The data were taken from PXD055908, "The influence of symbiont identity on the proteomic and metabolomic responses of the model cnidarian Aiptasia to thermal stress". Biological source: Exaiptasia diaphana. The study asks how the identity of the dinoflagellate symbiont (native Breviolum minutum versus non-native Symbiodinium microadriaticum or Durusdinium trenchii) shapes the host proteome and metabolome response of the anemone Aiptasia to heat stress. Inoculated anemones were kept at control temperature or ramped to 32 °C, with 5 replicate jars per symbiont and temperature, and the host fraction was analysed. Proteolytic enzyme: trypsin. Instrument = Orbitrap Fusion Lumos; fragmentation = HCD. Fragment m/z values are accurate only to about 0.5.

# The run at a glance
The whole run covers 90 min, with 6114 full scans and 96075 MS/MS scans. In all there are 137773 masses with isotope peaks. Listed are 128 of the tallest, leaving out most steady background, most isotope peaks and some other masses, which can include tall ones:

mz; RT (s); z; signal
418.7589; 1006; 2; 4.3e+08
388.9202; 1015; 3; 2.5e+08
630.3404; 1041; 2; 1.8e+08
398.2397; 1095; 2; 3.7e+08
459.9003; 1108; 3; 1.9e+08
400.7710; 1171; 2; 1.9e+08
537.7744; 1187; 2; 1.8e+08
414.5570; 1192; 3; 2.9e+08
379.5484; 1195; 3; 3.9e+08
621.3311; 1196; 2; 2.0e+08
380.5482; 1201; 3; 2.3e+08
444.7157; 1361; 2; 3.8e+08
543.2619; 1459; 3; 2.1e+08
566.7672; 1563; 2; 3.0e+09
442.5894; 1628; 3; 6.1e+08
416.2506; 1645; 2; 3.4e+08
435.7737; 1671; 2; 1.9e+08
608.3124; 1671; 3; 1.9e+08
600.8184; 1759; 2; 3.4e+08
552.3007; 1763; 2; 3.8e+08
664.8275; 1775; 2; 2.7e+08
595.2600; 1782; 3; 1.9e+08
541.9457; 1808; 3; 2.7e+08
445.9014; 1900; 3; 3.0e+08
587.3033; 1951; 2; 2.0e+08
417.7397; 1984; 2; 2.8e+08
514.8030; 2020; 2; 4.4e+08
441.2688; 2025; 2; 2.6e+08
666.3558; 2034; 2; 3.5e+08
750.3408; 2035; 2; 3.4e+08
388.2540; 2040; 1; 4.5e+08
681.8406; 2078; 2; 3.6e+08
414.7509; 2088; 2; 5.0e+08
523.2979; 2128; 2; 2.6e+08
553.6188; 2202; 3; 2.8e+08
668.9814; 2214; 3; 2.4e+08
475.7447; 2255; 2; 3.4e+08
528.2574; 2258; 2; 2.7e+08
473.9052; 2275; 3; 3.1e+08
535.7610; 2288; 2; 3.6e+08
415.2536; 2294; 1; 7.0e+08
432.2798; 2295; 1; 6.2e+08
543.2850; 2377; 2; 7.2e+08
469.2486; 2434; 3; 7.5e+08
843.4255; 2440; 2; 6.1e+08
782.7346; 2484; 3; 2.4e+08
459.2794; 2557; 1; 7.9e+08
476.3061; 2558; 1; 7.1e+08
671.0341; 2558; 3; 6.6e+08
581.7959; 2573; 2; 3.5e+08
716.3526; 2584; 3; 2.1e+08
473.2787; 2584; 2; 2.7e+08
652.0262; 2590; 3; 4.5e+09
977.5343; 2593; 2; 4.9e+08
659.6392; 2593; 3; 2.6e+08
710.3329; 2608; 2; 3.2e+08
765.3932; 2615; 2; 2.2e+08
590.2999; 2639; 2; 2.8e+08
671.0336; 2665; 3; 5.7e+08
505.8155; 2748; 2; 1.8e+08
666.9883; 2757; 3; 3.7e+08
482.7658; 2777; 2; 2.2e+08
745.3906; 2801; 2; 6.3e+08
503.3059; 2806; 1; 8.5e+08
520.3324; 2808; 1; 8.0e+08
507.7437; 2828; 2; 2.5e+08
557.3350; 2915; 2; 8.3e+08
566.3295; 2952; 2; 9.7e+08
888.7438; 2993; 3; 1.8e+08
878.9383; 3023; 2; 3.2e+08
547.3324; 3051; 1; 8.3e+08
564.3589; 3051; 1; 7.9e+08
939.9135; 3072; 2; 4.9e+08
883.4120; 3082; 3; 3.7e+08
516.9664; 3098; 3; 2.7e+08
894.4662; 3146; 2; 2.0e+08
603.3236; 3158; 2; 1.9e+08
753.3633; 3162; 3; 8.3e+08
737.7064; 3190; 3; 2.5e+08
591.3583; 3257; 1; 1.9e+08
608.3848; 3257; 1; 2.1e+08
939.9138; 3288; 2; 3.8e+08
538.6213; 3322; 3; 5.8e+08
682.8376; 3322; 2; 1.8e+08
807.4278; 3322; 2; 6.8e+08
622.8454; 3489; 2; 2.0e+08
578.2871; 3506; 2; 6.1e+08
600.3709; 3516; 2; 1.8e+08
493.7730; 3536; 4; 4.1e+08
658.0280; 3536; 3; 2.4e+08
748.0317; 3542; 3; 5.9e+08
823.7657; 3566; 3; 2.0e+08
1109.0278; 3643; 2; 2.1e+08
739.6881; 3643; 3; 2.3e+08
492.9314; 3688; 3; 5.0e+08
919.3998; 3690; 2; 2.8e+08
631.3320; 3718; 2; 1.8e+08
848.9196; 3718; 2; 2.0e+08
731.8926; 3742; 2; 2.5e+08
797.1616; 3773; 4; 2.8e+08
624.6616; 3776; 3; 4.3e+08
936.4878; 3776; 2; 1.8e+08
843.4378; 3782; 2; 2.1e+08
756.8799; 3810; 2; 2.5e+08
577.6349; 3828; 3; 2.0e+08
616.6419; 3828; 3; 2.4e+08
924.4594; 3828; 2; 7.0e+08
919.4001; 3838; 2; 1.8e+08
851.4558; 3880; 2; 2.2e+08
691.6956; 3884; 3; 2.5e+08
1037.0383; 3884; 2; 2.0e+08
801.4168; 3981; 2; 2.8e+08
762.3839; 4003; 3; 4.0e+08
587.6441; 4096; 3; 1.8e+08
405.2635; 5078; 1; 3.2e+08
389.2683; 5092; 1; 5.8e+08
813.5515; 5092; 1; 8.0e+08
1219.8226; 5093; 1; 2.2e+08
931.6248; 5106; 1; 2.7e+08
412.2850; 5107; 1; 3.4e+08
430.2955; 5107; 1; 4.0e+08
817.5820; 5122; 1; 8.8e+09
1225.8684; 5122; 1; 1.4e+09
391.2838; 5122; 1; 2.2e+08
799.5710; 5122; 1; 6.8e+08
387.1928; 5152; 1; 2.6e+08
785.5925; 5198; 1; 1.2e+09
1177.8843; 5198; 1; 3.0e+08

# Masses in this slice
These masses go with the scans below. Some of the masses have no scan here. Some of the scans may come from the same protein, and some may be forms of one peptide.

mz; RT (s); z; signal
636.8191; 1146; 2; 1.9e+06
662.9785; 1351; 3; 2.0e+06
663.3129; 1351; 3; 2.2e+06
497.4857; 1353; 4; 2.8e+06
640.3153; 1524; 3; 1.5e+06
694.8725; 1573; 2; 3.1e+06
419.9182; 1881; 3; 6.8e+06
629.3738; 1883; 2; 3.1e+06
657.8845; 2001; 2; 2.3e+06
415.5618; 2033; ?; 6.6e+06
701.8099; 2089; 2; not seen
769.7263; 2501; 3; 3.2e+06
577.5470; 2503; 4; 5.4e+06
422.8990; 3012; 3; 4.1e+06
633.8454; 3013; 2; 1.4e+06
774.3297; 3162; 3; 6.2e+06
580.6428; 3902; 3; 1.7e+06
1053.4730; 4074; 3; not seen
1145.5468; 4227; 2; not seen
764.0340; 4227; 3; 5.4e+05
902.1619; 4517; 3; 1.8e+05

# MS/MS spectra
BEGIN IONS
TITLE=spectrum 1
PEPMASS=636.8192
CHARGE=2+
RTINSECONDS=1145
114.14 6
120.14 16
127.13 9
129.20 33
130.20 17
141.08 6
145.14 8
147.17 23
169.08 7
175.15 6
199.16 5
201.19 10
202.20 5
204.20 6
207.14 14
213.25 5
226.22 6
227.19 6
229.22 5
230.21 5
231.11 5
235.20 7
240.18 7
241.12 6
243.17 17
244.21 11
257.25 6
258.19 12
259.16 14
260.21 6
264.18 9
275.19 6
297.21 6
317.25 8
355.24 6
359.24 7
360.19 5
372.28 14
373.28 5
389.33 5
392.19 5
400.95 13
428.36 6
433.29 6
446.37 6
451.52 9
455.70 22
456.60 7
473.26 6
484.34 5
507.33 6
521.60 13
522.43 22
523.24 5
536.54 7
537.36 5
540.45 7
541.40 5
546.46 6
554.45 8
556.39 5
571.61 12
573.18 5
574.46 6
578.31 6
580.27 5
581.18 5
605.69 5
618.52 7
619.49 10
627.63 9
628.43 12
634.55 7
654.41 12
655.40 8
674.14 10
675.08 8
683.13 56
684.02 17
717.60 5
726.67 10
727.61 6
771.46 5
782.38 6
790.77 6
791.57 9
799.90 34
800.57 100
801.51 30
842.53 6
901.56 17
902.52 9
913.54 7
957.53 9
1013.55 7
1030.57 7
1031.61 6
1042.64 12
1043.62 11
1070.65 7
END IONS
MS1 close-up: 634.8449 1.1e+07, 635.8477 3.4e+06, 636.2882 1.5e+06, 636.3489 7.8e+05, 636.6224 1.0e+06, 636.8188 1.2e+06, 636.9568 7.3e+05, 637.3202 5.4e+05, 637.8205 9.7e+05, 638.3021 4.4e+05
Peak annotations:
y1: 147.17
y3: 317.25
y4: 446.37
y5: 574.46
y7: 800.57
y7^2+: 400.95
y8: 901.56
y8^2+: 451.52
y9: 1030.57
b1: 114.14
b2: 243.17
b3: 372.28
b4: 473.26
y1-18: 129.20
y4-18: 428.36
y5-18: 556.39
b3 13C: 373.28
y7 13C: 801.51
y8 13C: 902.52
y9 13C: 1031.61
Possible sequences:
1) [Acetyl]-AEETPEKEGIK [secure, 99%]

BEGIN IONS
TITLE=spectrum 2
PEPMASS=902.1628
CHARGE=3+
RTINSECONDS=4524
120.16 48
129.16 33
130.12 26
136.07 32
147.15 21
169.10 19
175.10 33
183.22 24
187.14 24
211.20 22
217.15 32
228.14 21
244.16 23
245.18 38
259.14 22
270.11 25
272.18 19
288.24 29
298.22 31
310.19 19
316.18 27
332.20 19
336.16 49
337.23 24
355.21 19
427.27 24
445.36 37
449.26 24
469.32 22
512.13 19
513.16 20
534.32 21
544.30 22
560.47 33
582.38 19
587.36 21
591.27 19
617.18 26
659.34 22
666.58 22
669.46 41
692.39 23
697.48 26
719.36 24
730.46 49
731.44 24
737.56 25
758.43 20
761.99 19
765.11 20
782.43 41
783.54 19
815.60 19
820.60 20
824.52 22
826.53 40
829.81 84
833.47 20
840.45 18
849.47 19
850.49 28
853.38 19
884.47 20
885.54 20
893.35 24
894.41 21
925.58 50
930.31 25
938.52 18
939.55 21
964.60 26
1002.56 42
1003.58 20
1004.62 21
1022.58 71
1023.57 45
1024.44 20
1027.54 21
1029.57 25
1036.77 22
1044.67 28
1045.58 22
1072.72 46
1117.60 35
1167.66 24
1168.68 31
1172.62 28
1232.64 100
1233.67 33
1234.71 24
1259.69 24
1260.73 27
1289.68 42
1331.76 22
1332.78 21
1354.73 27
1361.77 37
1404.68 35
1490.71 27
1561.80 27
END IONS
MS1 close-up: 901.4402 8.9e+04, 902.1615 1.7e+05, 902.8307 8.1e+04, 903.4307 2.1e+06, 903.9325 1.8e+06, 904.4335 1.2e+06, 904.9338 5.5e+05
Peak annotations:
y1: 147.15
y3: 332.20
y4: 445.36
y5: 544.30
y6: 659.34
y7: 730.46
y10: 1044.67
y12: 1172.62
y13: 1259.69
b7: 850.49
b9: 1022.58
b10^2+: 560.47
b11: 1232.64
b12: 1331.76
b12^2+: 666.58
y1-18: 129.16
y4-18: 427.27
y10-17: 1027.54
y14-18: 1354.73
b6-18: 719.36
b7-17: 833.47
b9-18: 1004.62
immonium F: 120.16
y7 13C: 731.44
b9 13C: 1023.57
y10 13C: 1045.58
b11 13C: 1233.67
b12 13C: 1332.78
Possible sequences:
1) KFEQGFITAPLVLSGANTVADVLNAK as its M+1 isotope [secure, 99%]

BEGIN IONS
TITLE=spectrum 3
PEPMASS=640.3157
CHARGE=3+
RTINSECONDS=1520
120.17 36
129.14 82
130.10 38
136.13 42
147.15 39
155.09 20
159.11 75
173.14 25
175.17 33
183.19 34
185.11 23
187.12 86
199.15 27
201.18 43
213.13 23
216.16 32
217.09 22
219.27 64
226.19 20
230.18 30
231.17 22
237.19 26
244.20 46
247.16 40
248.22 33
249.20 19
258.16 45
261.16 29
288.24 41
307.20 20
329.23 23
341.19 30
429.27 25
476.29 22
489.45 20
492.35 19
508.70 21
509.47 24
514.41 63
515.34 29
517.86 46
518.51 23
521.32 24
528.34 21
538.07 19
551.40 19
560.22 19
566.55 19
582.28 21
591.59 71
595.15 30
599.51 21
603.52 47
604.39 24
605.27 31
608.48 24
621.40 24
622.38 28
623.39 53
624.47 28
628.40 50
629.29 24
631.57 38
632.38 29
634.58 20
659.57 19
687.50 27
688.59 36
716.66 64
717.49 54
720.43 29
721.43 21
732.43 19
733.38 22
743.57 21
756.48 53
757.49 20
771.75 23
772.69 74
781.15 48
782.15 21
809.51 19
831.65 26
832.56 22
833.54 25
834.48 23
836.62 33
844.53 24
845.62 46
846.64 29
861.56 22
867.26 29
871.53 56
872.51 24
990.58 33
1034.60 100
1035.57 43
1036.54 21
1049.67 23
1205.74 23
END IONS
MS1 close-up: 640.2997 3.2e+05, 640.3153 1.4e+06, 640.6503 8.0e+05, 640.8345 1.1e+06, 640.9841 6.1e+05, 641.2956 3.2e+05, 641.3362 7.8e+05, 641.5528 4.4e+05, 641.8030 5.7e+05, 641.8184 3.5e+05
Peak annotations:
y1: 147.15
y4: 489.45
y6: 732.43
y7: 861.56
y8: 990.58
y9^2+: 560.22
y10: 1205.74
y10^2+: 603.52
y12^2+: 688.59
y14^2+: 781.15
y15^2+: 831.65
y16^2+: 867.26
b2: 187.12
b3: 258.16
b16^2+: 836.62
y1-18: 129.14
y7-17: 844.53
b4-18: 341.19
a2: 159.11
a3: 230.18
p-18^3+: 634.58
Possible sequences:
1) DAATQGGLSQEEQDKLTK [secure, 99%]

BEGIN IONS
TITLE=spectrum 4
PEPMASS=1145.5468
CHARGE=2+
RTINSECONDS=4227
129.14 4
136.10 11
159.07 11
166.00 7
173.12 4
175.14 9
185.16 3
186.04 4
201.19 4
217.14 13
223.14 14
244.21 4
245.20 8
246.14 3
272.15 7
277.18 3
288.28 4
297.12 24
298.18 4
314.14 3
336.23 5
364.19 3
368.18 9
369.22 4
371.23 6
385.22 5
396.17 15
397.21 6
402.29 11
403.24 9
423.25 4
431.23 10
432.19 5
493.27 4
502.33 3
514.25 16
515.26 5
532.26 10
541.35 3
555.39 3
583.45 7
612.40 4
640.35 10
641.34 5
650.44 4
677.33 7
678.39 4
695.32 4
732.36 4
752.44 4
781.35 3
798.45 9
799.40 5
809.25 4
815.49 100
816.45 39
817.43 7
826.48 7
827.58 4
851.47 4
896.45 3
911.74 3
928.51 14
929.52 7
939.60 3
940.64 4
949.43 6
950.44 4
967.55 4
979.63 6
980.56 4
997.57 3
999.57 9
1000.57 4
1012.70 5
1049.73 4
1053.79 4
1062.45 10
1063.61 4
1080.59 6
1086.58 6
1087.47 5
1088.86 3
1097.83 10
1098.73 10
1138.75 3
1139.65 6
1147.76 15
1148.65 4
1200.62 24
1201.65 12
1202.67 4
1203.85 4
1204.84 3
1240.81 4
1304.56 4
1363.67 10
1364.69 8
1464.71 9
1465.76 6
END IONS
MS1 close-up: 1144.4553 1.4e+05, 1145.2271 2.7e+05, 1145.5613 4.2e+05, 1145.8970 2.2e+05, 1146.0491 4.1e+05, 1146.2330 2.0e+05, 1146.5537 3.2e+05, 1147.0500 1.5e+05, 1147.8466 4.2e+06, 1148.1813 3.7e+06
Peak annotations:
y1: 175.14
y3: 402.29
y7: 815.49
y8: 928.51
y9: 999.57
y10: 1086.58
y12: 1200.62
y13: 1363.67
y14: 1464.71
y18^2+: 997.57
b3: 297.12
b4: 396.17
b5: 493.27
b6: 640.35
b7: 826.48
y3-17: 385.22
a4: 368.18
a6: 612.40
a9: 1062.45
a7 or y7-17: 798.45
immonium Y: 136.10
immonium W: 159.07
b4 13C: 397.21
b6 13C: 641.34
y7 13C: 816.45
b7 13C: 827.58
y8 13C: 929.52
y9 13C: 1000.57
y10 13C: 1087.47
y12 13C: 1201.65
y13 13C: 1364.69
y14 13C: 1465.76
Possible sequences:
1) [Gln->pyro-Glu]-QGQVPFWTYGGSAIPSNDQVR [secure, 99%]

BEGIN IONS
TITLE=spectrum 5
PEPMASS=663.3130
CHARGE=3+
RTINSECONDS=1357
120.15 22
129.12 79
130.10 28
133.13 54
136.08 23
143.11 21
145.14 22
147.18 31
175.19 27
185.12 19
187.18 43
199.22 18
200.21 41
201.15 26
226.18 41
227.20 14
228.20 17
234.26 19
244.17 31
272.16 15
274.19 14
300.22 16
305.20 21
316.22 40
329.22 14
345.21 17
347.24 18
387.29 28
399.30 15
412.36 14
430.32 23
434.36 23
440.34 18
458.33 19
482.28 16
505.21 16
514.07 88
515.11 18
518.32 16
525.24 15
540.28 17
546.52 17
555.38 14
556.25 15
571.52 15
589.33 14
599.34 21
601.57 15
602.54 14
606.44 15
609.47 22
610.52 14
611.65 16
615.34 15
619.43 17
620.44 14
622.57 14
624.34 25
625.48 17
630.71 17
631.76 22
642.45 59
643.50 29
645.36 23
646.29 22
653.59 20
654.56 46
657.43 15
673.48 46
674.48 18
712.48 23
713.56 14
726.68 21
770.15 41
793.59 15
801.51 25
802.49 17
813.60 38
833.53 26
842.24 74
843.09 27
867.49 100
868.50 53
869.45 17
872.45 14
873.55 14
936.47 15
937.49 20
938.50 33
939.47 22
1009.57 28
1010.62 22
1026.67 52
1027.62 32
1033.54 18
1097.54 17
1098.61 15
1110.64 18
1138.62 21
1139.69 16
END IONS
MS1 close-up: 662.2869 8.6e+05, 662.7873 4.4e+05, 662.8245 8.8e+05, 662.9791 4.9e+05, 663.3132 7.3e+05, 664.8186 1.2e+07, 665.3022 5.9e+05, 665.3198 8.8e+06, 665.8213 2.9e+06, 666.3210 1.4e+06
Peak annotations:
y1: 147.18
y2: 234.26
y3: 347.24
y6: 673.48
y7: 801.51
y9: 1026.67
y9^2+: 514.07
y10^2+: 571.52
y12^2+: 726.68
y13^2+: 770.15
y14^2+: 813.60
y15^2+: 842.24
b2: 145.14
b3: 305.20
y1-18: 129.12
immonium F: 120.15
immonium Y: 136.08
y6 13C: 674.48
y9 13C: 1027.62
Possible sequences:
1) SGC[Carbamidomethyl]GSSFYDPKKPNDLSK as its M+1 isotope [secure, 99%]

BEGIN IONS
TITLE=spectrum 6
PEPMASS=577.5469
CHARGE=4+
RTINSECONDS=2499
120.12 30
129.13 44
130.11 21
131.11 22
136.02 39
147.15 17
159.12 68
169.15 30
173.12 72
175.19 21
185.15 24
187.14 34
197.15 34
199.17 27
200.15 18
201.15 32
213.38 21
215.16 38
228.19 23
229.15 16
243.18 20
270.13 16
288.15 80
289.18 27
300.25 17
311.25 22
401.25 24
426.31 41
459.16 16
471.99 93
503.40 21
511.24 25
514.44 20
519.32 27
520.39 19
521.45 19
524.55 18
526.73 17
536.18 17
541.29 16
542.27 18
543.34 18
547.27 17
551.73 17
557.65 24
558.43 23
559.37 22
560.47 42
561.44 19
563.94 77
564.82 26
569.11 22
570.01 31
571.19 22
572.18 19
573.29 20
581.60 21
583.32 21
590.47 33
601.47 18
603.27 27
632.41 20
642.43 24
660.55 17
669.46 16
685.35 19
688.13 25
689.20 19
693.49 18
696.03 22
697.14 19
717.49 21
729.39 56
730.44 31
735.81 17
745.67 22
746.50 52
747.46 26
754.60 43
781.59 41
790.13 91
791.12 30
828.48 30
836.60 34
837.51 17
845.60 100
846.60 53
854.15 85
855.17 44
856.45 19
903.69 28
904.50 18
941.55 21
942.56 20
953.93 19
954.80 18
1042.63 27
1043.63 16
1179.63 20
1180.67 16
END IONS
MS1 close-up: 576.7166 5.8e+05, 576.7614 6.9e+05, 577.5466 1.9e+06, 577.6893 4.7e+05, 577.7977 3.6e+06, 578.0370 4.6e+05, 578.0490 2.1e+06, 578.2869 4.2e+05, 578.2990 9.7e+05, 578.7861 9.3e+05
Peak annotations:
y1: 175.19
y2: 289.18
y3: 426.31
y4: 541.29
y5: 642.43
y7: 828.48
y8: 941.55
y9: 1042.63
y10: 1179.63
y10^2+: 590.47
y13^2+: 754.60
y15^2+: 854.15
y15^3+: 570.01
y16^2+: 903.69
b2: 159.12
b3: 288.15
b4: 401.25
b3-18: 270.13
b6-18: 583.32
a2: 131.11
y6 or b7: 729.39
y14^2+ or b15^2+: 790.13
y9 13C: 1043.63
y10 13C: 1180.67
Possible sequences:
1) TGELTVQANTLHTLVSTDHNR [secure, 99%]

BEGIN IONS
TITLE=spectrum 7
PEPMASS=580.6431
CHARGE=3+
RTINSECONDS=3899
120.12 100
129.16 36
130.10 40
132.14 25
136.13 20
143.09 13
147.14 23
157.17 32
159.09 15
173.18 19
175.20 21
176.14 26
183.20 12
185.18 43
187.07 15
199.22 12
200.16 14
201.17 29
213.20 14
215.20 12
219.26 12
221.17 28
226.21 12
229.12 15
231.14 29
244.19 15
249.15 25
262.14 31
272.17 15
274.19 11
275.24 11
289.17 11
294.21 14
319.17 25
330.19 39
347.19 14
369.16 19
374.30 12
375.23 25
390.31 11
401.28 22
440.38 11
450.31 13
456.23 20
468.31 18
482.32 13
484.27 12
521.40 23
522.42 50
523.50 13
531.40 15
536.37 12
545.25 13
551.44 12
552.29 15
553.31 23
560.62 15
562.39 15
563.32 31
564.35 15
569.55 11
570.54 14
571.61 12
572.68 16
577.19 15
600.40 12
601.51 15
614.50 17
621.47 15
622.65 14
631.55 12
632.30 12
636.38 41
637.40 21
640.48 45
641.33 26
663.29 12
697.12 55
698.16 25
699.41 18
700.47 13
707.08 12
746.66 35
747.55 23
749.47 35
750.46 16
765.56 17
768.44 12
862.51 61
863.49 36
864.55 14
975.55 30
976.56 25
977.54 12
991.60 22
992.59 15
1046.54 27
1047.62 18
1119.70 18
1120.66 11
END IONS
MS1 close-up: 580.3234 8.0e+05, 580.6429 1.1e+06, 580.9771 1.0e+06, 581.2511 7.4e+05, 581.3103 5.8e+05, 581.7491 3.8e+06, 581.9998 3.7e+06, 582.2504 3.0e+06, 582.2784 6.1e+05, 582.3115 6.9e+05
Peak annotations:
y1: 175.20
y3: 450.31
y4: 521.40
y5: 636.38
y6: 749.47
y7: 862.51
y9: 1119.70
y9^2+: 560.62
y10^2+: 640.48
y11^2+: 697.12
y12^2+: 746.66
b2: 249.15
b5: 621.47
y1-18: 157.17
b3-18: 330.19
a2: 221.17
b2-18 or b4^2+: 231.14
y8 or b8: 991.60
immonium F: 120.12
y5 13C: 637.40
y6 13C: 750.46
y7 13C: 863.49
y9 13C: 1120.66
Possible sequences:
1) FTVLC[Carbamidomethyl]QELLDAFKR [secure, 99%]

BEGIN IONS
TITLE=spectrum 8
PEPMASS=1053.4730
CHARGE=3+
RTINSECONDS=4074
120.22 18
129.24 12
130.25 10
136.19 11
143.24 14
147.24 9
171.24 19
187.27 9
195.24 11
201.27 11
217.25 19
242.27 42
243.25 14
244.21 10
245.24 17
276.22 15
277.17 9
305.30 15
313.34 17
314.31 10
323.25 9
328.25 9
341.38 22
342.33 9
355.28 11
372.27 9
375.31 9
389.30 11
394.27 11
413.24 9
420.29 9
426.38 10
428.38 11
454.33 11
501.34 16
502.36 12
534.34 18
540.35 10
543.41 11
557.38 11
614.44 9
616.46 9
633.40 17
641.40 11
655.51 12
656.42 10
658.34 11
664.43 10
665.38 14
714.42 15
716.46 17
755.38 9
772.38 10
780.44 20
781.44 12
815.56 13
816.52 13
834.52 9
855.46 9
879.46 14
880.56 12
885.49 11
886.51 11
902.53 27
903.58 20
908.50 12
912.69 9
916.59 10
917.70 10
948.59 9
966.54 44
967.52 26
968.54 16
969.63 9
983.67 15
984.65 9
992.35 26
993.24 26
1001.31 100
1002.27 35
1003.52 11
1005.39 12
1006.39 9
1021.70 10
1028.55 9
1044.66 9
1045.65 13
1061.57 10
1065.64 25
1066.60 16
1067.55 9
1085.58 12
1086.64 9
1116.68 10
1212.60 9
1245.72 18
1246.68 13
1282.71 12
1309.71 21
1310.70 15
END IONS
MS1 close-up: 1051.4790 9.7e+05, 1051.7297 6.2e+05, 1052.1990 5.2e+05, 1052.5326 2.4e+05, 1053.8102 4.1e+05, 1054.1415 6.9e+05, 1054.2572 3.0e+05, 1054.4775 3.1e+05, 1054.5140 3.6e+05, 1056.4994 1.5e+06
Peak annotations:
y1: 147.24
y3: 305.30
y4: 420.29
y5: 534.34
y6: 633.40
y7: 780.44
y8: 879.46
y9: 966.54
y10: 1065.64
y11: 1212.60
y12: 1309.71
y12^2+: 655.51
b2: 171.24
b3: 242.27
b4: 341.38
b5: 454.33
b6: 614.44
b8: 816.52
b4-18: 323.25
a2: 143.24
a4: 313.34
a5: 426.38
immonium F: 120.22
y7 13C: 781.44
y9 13C: 967.52
y10 13C: 1066.60
y12 13C: 1310.70
Possible sequences:
1) GLAVLC[Carbamidomethyl]DSFDNDGEQNNPFVSVM[Oxidation]VNDGTK [secure, 99%]

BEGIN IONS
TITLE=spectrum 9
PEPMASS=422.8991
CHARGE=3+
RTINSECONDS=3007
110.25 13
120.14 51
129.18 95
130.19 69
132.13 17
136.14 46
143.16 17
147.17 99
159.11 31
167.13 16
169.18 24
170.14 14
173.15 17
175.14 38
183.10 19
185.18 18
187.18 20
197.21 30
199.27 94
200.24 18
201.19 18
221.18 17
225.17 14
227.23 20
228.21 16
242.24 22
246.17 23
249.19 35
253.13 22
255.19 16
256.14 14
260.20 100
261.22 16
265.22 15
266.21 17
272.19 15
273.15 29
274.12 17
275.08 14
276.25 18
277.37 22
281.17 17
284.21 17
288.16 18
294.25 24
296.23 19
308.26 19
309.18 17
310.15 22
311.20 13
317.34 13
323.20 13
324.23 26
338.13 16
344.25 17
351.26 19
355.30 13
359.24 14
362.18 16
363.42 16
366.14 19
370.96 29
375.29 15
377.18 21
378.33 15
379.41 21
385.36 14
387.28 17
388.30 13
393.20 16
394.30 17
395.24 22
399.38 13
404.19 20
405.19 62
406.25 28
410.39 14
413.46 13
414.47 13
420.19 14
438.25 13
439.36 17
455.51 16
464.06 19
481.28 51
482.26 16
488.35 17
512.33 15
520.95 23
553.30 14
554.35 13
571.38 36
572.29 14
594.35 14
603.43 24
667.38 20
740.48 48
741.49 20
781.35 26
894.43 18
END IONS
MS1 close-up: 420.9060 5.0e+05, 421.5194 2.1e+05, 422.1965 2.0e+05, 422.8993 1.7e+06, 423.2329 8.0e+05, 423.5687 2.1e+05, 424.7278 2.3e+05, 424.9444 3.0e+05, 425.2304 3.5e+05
Peak annotations:
y1: 147.17
y2: 260.20
y3: 375.29
y4: 488.35
y5: 603.43
y6: 740.48
y6^2+: 370.96
y7^2+: 464.06
y8^2+: 520.95
b2: 227.23
y1-18: 129.18
a2: 199.27
immonium H: 110.25
immonium W: 159.11
y6 13C: 741.49
Possible sequences:
1) LINWHDLDLK [secure, 99%]

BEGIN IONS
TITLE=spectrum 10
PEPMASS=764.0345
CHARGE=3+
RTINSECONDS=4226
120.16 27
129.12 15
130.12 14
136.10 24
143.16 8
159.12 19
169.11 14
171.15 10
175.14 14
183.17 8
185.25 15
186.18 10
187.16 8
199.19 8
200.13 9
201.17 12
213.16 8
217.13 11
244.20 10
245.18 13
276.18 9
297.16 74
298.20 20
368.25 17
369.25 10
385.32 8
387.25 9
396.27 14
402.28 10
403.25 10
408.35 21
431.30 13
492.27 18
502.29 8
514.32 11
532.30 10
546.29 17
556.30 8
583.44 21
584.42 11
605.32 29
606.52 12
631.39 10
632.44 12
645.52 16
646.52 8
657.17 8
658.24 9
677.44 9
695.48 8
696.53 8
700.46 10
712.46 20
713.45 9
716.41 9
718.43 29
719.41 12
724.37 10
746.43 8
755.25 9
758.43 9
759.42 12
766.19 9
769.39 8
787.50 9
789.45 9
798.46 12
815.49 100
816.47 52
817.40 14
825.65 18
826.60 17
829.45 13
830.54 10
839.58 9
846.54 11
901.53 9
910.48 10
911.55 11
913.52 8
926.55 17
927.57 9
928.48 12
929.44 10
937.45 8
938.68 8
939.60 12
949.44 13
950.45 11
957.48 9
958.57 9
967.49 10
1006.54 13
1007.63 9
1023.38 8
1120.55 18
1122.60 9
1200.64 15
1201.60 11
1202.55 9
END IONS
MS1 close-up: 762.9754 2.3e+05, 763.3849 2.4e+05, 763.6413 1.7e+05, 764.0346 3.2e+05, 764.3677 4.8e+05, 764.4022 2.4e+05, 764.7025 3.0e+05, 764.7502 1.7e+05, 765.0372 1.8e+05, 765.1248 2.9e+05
Same neutral mass as scan 4, at another charge and at about the same time. The peaks in common include scan 4's b3, b4, y1, y3, y7, y8 and y12.
Peak annotations:
y1: 175.14
y3: 402.28
y5: 631.39
y6: 718.43
y7: 815.49
y8: 928.48
y12: 1200.64
b2: 169.11
b3: 297.16
b4: 396.27
y3-17: 385.32
y8-17: 911.55
a4: 368.25
y7-17 or a7: 798.46
b8-17 or y8-18: 910.48
immonium F: 120.16
immonium Y: 136.10
immonium W: 159.12
y6 13C: 719.41
y7 13C: 816.47
y12 13C: 1201.60
Possible sequences:
1) [Gln->pyro-Glu]-QGQVPFWTYGGSAIPSNDQVR [secure, 99%]

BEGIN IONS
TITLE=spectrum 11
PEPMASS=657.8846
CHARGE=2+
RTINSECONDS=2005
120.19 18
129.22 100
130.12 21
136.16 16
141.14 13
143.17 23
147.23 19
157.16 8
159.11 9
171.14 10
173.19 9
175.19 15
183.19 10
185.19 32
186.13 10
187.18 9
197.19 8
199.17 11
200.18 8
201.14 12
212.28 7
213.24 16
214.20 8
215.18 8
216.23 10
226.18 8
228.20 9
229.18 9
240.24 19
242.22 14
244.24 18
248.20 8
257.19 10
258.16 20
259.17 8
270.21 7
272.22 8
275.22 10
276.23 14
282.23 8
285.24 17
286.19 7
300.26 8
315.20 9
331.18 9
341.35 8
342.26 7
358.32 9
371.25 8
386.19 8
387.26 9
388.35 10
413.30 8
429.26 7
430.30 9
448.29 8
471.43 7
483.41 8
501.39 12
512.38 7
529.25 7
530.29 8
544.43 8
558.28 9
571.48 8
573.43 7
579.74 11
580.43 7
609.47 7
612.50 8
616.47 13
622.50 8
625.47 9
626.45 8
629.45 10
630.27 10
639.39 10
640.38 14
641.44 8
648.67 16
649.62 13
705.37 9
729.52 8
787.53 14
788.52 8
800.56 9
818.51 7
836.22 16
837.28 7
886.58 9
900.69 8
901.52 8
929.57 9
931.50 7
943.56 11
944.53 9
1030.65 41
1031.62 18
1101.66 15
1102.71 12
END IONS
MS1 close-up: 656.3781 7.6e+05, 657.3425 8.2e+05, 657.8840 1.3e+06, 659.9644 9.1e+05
Peak annotations:
y1: 147.23
y2: 275.22
y3: 388.35
y4: 501.39
y5: 616.47
y6: 729.52
y7: 800.56
y8: 929.57
y9: 1030.65
b1: 157.16
b2: 285.24
b3: 386.19
y4-18: 483.41
a1: 129.22
a3: 358.32
a2 or y2-18: 257.19
y9 13C: 1031.62
Possible sequences:
1) [Carbamidomethyl]-VKTEAIDLLQK [probable, 90%]

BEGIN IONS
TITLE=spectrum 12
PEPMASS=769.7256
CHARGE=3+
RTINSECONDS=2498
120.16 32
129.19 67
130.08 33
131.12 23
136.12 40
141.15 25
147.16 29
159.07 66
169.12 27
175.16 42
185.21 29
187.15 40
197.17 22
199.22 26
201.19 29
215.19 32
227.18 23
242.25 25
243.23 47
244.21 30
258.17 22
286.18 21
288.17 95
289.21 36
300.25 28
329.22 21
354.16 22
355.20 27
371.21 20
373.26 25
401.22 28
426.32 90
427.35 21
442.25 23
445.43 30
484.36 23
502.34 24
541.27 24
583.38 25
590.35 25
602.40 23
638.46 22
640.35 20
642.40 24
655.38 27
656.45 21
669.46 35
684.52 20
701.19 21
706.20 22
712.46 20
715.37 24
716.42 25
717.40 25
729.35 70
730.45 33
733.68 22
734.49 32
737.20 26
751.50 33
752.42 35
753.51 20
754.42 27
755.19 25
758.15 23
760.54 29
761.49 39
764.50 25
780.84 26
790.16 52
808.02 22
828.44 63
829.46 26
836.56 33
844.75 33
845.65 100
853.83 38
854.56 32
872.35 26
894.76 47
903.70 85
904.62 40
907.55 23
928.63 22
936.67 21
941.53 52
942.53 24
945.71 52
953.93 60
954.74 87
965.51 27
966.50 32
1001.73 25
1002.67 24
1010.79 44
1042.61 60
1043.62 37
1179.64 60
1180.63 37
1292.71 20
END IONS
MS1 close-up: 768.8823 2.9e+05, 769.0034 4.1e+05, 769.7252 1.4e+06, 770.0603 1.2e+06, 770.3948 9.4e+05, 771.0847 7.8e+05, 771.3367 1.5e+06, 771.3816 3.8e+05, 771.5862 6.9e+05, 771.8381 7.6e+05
Same neutral mass as scan 6, in a different charge state and at about the same time. Recurring here: scan 6's y7, y8, y9, y10, y10^2+, y13^2+, y15^2+ and y16^2+.
Peak annotations:
y1: 175.16
y2: 289.21
y3: 426.32
y4: 541.27
y5: 642.40
y6: 729.35
y7: 828.44
y8: 941.53
y9: 1042.61
y10: 1179.64
y10^2+: 590.35
y11: 1292.71
y13^2+: 754.42
y15^2+: 853.83
y16^2+: 903.70
y17^2+: 953.93
y18^2+: 1010.79
y19^3+: 717.40
b2: 159.07
b3: 288.17
b4: 401.22
b5: 502.34
b2-18: 141.15
b5-18: 484.36
b6-18: 583.38
a4: 373.26
b15^2+ or y14^2+: 790.16
y3 13C: 427.35
y6 13C: 730.45
y7 13C: 829.46
y8 13C: 942.53
y9 13C: 1043.62
y10 13C: 1180.63
Possible sequences:
1) TGELTVQANTLHTLVSTDHNR [secure, 99%]

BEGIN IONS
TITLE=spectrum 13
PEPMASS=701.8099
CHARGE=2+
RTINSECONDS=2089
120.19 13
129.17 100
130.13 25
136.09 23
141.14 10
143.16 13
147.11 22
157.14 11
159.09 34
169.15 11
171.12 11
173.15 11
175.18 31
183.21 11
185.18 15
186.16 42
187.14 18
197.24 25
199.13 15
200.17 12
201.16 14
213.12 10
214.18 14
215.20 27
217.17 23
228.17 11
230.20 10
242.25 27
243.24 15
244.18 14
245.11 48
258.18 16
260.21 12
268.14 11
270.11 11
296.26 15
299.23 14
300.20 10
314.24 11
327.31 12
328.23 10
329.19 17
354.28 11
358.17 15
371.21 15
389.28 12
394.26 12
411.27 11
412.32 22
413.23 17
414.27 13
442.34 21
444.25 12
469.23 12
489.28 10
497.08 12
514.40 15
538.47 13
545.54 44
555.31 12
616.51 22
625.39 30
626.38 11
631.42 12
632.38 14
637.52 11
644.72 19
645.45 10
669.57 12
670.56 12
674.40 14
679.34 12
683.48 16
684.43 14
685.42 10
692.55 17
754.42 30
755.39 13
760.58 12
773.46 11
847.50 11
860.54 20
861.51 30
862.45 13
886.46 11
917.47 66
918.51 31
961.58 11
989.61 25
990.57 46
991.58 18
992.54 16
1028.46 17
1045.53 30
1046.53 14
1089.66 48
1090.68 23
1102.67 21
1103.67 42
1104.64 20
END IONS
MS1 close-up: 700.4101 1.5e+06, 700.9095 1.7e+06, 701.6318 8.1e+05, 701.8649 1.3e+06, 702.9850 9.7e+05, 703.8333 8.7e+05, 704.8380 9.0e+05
Peak annotations:
y1: 175.18
y4: 538.47
y5: 625.39
y6: 754.42
y7: 917.47
y8: 1045.53
b2: 245.11
b3: 358.17
y1-18: 157.14
y8-17: 1028.46
b4-17: 469.23
a2: 217.17
immonium Y: 136.09
y5 13C: 626.38
y6 13C: 755.39
y7 13C: 918.51
y8 13C: 1046.53
Possible sequences:
1) DELQYESAYER [secure, 98%]

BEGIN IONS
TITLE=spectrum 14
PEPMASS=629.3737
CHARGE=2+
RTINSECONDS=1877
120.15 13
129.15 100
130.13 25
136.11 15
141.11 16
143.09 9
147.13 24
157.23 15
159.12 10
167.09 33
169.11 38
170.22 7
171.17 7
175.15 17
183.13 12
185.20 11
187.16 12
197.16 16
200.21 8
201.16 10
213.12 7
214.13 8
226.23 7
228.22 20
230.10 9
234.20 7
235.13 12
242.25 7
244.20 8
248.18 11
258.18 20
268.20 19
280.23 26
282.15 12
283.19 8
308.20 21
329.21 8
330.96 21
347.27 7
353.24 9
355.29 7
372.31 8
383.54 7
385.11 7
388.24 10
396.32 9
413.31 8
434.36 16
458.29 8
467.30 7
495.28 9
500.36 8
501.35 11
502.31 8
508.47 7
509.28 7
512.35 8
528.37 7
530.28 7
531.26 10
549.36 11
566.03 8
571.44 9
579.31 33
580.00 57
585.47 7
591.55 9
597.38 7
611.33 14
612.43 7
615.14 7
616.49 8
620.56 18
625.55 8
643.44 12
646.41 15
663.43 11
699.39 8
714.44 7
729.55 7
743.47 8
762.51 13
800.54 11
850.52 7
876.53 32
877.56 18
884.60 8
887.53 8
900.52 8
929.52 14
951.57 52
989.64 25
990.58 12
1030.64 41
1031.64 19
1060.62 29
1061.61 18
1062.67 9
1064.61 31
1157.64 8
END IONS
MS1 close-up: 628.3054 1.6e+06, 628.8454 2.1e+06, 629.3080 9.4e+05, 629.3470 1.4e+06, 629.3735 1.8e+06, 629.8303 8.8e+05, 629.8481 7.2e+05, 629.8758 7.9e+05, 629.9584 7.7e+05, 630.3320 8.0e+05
Relative to scan 11, this peptide measures about 57.02 Da lighter. The peaks in common include that scan's y1, y3, y4, y5, y7, y8 and y9. Moved by the same mass: scan 11's b2 to 228.22, b3 to 329.21.
Peak annotations:
y1: 147.13
y3: 388.24
y4: 501.35
y5: 616.49
y7: 800.54
y8: 929.52
y9: 1030.64
y10^2+: 580.00
b2: 228.22
b3: 329.21
b4: 458.29
y1-18: 129.15
y2-17: 258.18
b5-17: 512.35
a2: 200.21
p-18^2+: 620.56
y9 13C: 1031.64
Possible sequences:
1) VKTEAIDLLQK [secure, 99%]

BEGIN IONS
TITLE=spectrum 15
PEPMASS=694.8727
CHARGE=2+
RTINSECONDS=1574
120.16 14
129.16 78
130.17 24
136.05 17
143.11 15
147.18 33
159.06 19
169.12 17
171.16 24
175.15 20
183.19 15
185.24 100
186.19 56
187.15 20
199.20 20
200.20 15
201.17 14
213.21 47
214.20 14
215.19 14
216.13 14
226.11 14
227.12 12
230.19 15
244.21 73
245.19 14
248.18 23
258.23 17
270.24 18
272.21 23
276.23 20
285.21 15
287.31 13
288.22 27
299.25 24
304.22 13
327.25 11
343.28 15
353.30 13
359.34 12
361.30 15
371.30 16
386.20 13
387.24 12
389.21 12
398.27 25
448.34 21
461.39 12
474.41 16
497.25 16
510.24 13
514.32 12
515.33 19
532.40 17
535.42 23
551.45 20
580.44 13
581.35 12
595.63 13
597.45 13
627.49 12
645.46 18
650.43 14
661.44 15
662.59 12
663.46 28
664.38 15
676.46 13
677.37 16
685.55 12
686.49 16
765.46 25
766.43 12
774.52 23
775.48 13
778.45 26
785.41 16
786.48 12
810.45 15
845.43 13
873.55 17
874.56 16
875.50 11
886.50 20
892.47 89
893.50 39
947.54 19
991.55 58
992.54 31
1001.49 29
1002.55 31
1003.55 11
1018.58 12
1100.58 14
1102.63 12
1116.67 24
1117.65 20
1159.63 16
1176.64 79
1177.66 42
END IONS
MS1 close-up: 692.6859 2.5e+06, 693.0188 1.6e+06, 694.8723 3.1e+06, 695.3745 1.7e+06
Peak annotations:
y1: 147.18
y2: 248.18
y3: 361.30
y4: 448.34
y5: 535.42
y6: 663.46
y7: 778.45
y8: 892.47
y9: 991.55
y11: 1176.64
b2: 213.21
b3: 270.24
b4: 398.27
b5: 497.25
y1-18: 129.16
y2-18: 230.19
y3-18: 343.28
y10-17: 1102.63
y11-17: 1159.63
a2: 185.24
y12^2+ or y6-18: 645.46
y6 13C: 664.38
y8 13C: 893.50
y9 13C: 992.54
y11 13C: 1177.66
Possible sequences:
1) VLGQVNDQSSLTK [secure, 99%]

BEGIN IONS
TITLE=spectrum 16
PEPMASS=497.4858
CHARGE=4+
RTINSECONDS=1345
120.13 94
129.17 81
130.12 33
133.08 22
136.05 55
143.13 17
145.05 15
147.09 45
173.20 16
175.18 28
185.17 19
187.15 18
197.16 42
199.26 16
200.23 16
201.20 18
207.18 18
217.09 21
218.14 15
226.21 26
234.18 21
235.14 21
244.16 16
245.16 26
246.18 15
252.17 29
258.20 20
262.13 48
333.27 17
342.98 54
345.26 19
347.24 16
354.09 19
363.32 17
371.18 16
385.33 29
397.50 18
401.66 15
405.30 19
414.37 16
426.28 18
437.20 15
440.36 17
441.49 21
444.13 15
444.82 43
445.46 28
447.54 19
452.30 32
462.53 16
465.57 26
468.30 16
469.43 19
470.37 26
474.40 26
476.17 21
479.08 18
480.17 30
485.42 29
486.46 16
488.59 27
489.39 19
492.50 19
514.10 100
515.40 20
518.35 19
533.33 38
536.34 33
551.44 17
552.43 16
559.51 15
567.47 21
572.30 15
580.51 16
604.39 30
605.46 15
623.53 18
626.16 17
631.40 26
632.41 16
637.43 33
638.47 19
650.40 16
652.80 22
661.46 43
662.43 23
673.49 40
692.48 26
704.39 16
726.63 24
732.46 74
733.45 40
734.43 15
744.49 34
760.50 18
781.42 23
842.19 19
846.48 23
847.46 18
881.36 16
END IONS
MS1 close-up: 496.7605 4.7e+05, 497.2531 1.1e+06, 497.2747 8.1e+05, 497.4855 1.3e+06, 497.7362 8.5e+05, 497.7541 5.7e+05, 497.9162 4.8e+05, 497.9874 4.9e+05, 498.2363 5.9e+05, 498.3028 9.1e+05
Peak annotations:
y1: 147.09
y2: 234.18
y3: 347.24
y4: 462.53
y6: 673.49
y9^2+: 514.10
y9^3+: 342.98
y12^2+: 726.63
y15^2+: 842.19
b2: 145.05
b6: 536.34
b8: 846.48
y1-18: 129.17
immonium F: 120.13
immonium Y: 136.05
Possible sequences:
1) SGC[Carbamidomethyl]GSSFYDPKKPNDLSK [secure, 99%]

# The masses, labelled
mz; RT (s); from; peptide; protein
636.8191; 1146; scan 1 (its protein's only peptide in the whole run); [Acetyl]-AEETPEKEGIK; COMM domain-containing protein (A0A913Y364) (rests on one peptide)
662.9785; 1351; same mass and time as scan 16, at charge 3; SGC[Carbamidomethyl]GSSFYDPKKPNDLSK; Tetraspanin (A0A913Y0W8)
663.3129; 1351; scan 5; SGC[Carbamidomethyl]GSSFYDPKKPNDLSK as its M+1 isotope; Tetraspanin (A0A913Y0W8)
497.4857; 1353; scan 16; SGC[Carbamidomethyl]GSSFYDPKKPNDLSK; Tetraspanin (A0A913Y0W8)
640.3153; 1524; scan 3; DAATQGGLSQEEQDKLTK; L-type lectin-like domain-containing protein (A0A913WY33)
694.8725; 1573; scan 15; VLGQVNDQSSLTK; Lipoxygenase domain-containing protein (A0A913XU35)
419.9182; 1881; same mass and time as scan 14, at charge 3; VKTEAIDLLQK; Tetraspanin (A0A913Y0W8)
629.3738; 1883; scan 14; VKTEAIDLLQK; Tetraspanin (A0A913Y0W8)
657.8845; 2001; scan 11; [Carbamidomethyl]-VKTEAIDLLQK; Tetraspanin (A0A913Y0W8)
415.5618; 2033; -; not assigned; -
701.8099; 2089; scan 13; DELQYESAYER; L-type lectin-like domain-containing protein (A0A913WY33)
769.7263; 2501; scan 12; TGELTVQANTLHTLVSTDHNR; L-type lectin-like domain-containing protein (A0A913WY33)
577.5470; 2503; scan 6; TGELTVQANTLHTLVSTDHNR; L-type lectin-like domain-containing protein (A0A913WY33)
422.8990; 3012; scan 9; LINWHDLDLK; Lipoxygenase domain-containing protein (A0A913XU35)
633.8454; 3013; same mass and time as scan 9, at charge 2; LINWHDLDLK; Lipoxygenase domain-containing protein (A0A913XU35)
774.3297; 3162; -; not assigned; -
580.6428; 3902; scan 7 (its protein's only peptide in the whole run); FTVLC[Carbamidomethyl]QELLDAFKR; GH18 domain-containing protein (A0A913XBV0) (rests on one peptide)
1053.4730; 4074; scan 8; GLAVLC[Carbamidomethyl]DSFDNDGEQNNPFVSVM[Oxidation]VNDGTK; L-type lectin-like domain-containing protein (A0A913WY33)
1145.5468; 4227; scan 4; [Gln->pyro-Glu]-QGQVPFWTYGGSAIPSNDQVR; L-type lectin-like domain-containing protein (A0A913WY33)
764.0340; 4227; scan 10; [Gln->pyro-Glu]-QGQVPFWTYGGSAIPSNDQVR; L-type lectin-like domain-containing protein (A0A913WY33)
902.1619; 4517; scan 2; KFEQGFITAPLVLSGANTVADVLNAK as its M+1 isotope; Inosine-5'-monophosphate dehydrogenase (A0A913XUK4)

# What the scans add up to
- Scans 3, 4, 6, 8, 10, 12 and 13: 5 peptides of L-type lectin-like domain-containing protein (A0A913WY33). These scans cover residues 46-66, 131-159, 258-275, 302-312 and 335-355 of its 489 residues.
- Scans 5, 11, 14 and 16: 2 peptides of Tetraspanin (A0A913Y0W8). These scans cover residues 40-50 and 84-101 of its 155 residues.
- Scans 9 and 15: 2 peptides of Lipoxygenase domain-containing protein (A0A913XU35). These scans cover residues 211-223 and 394-403 of its 621 residues.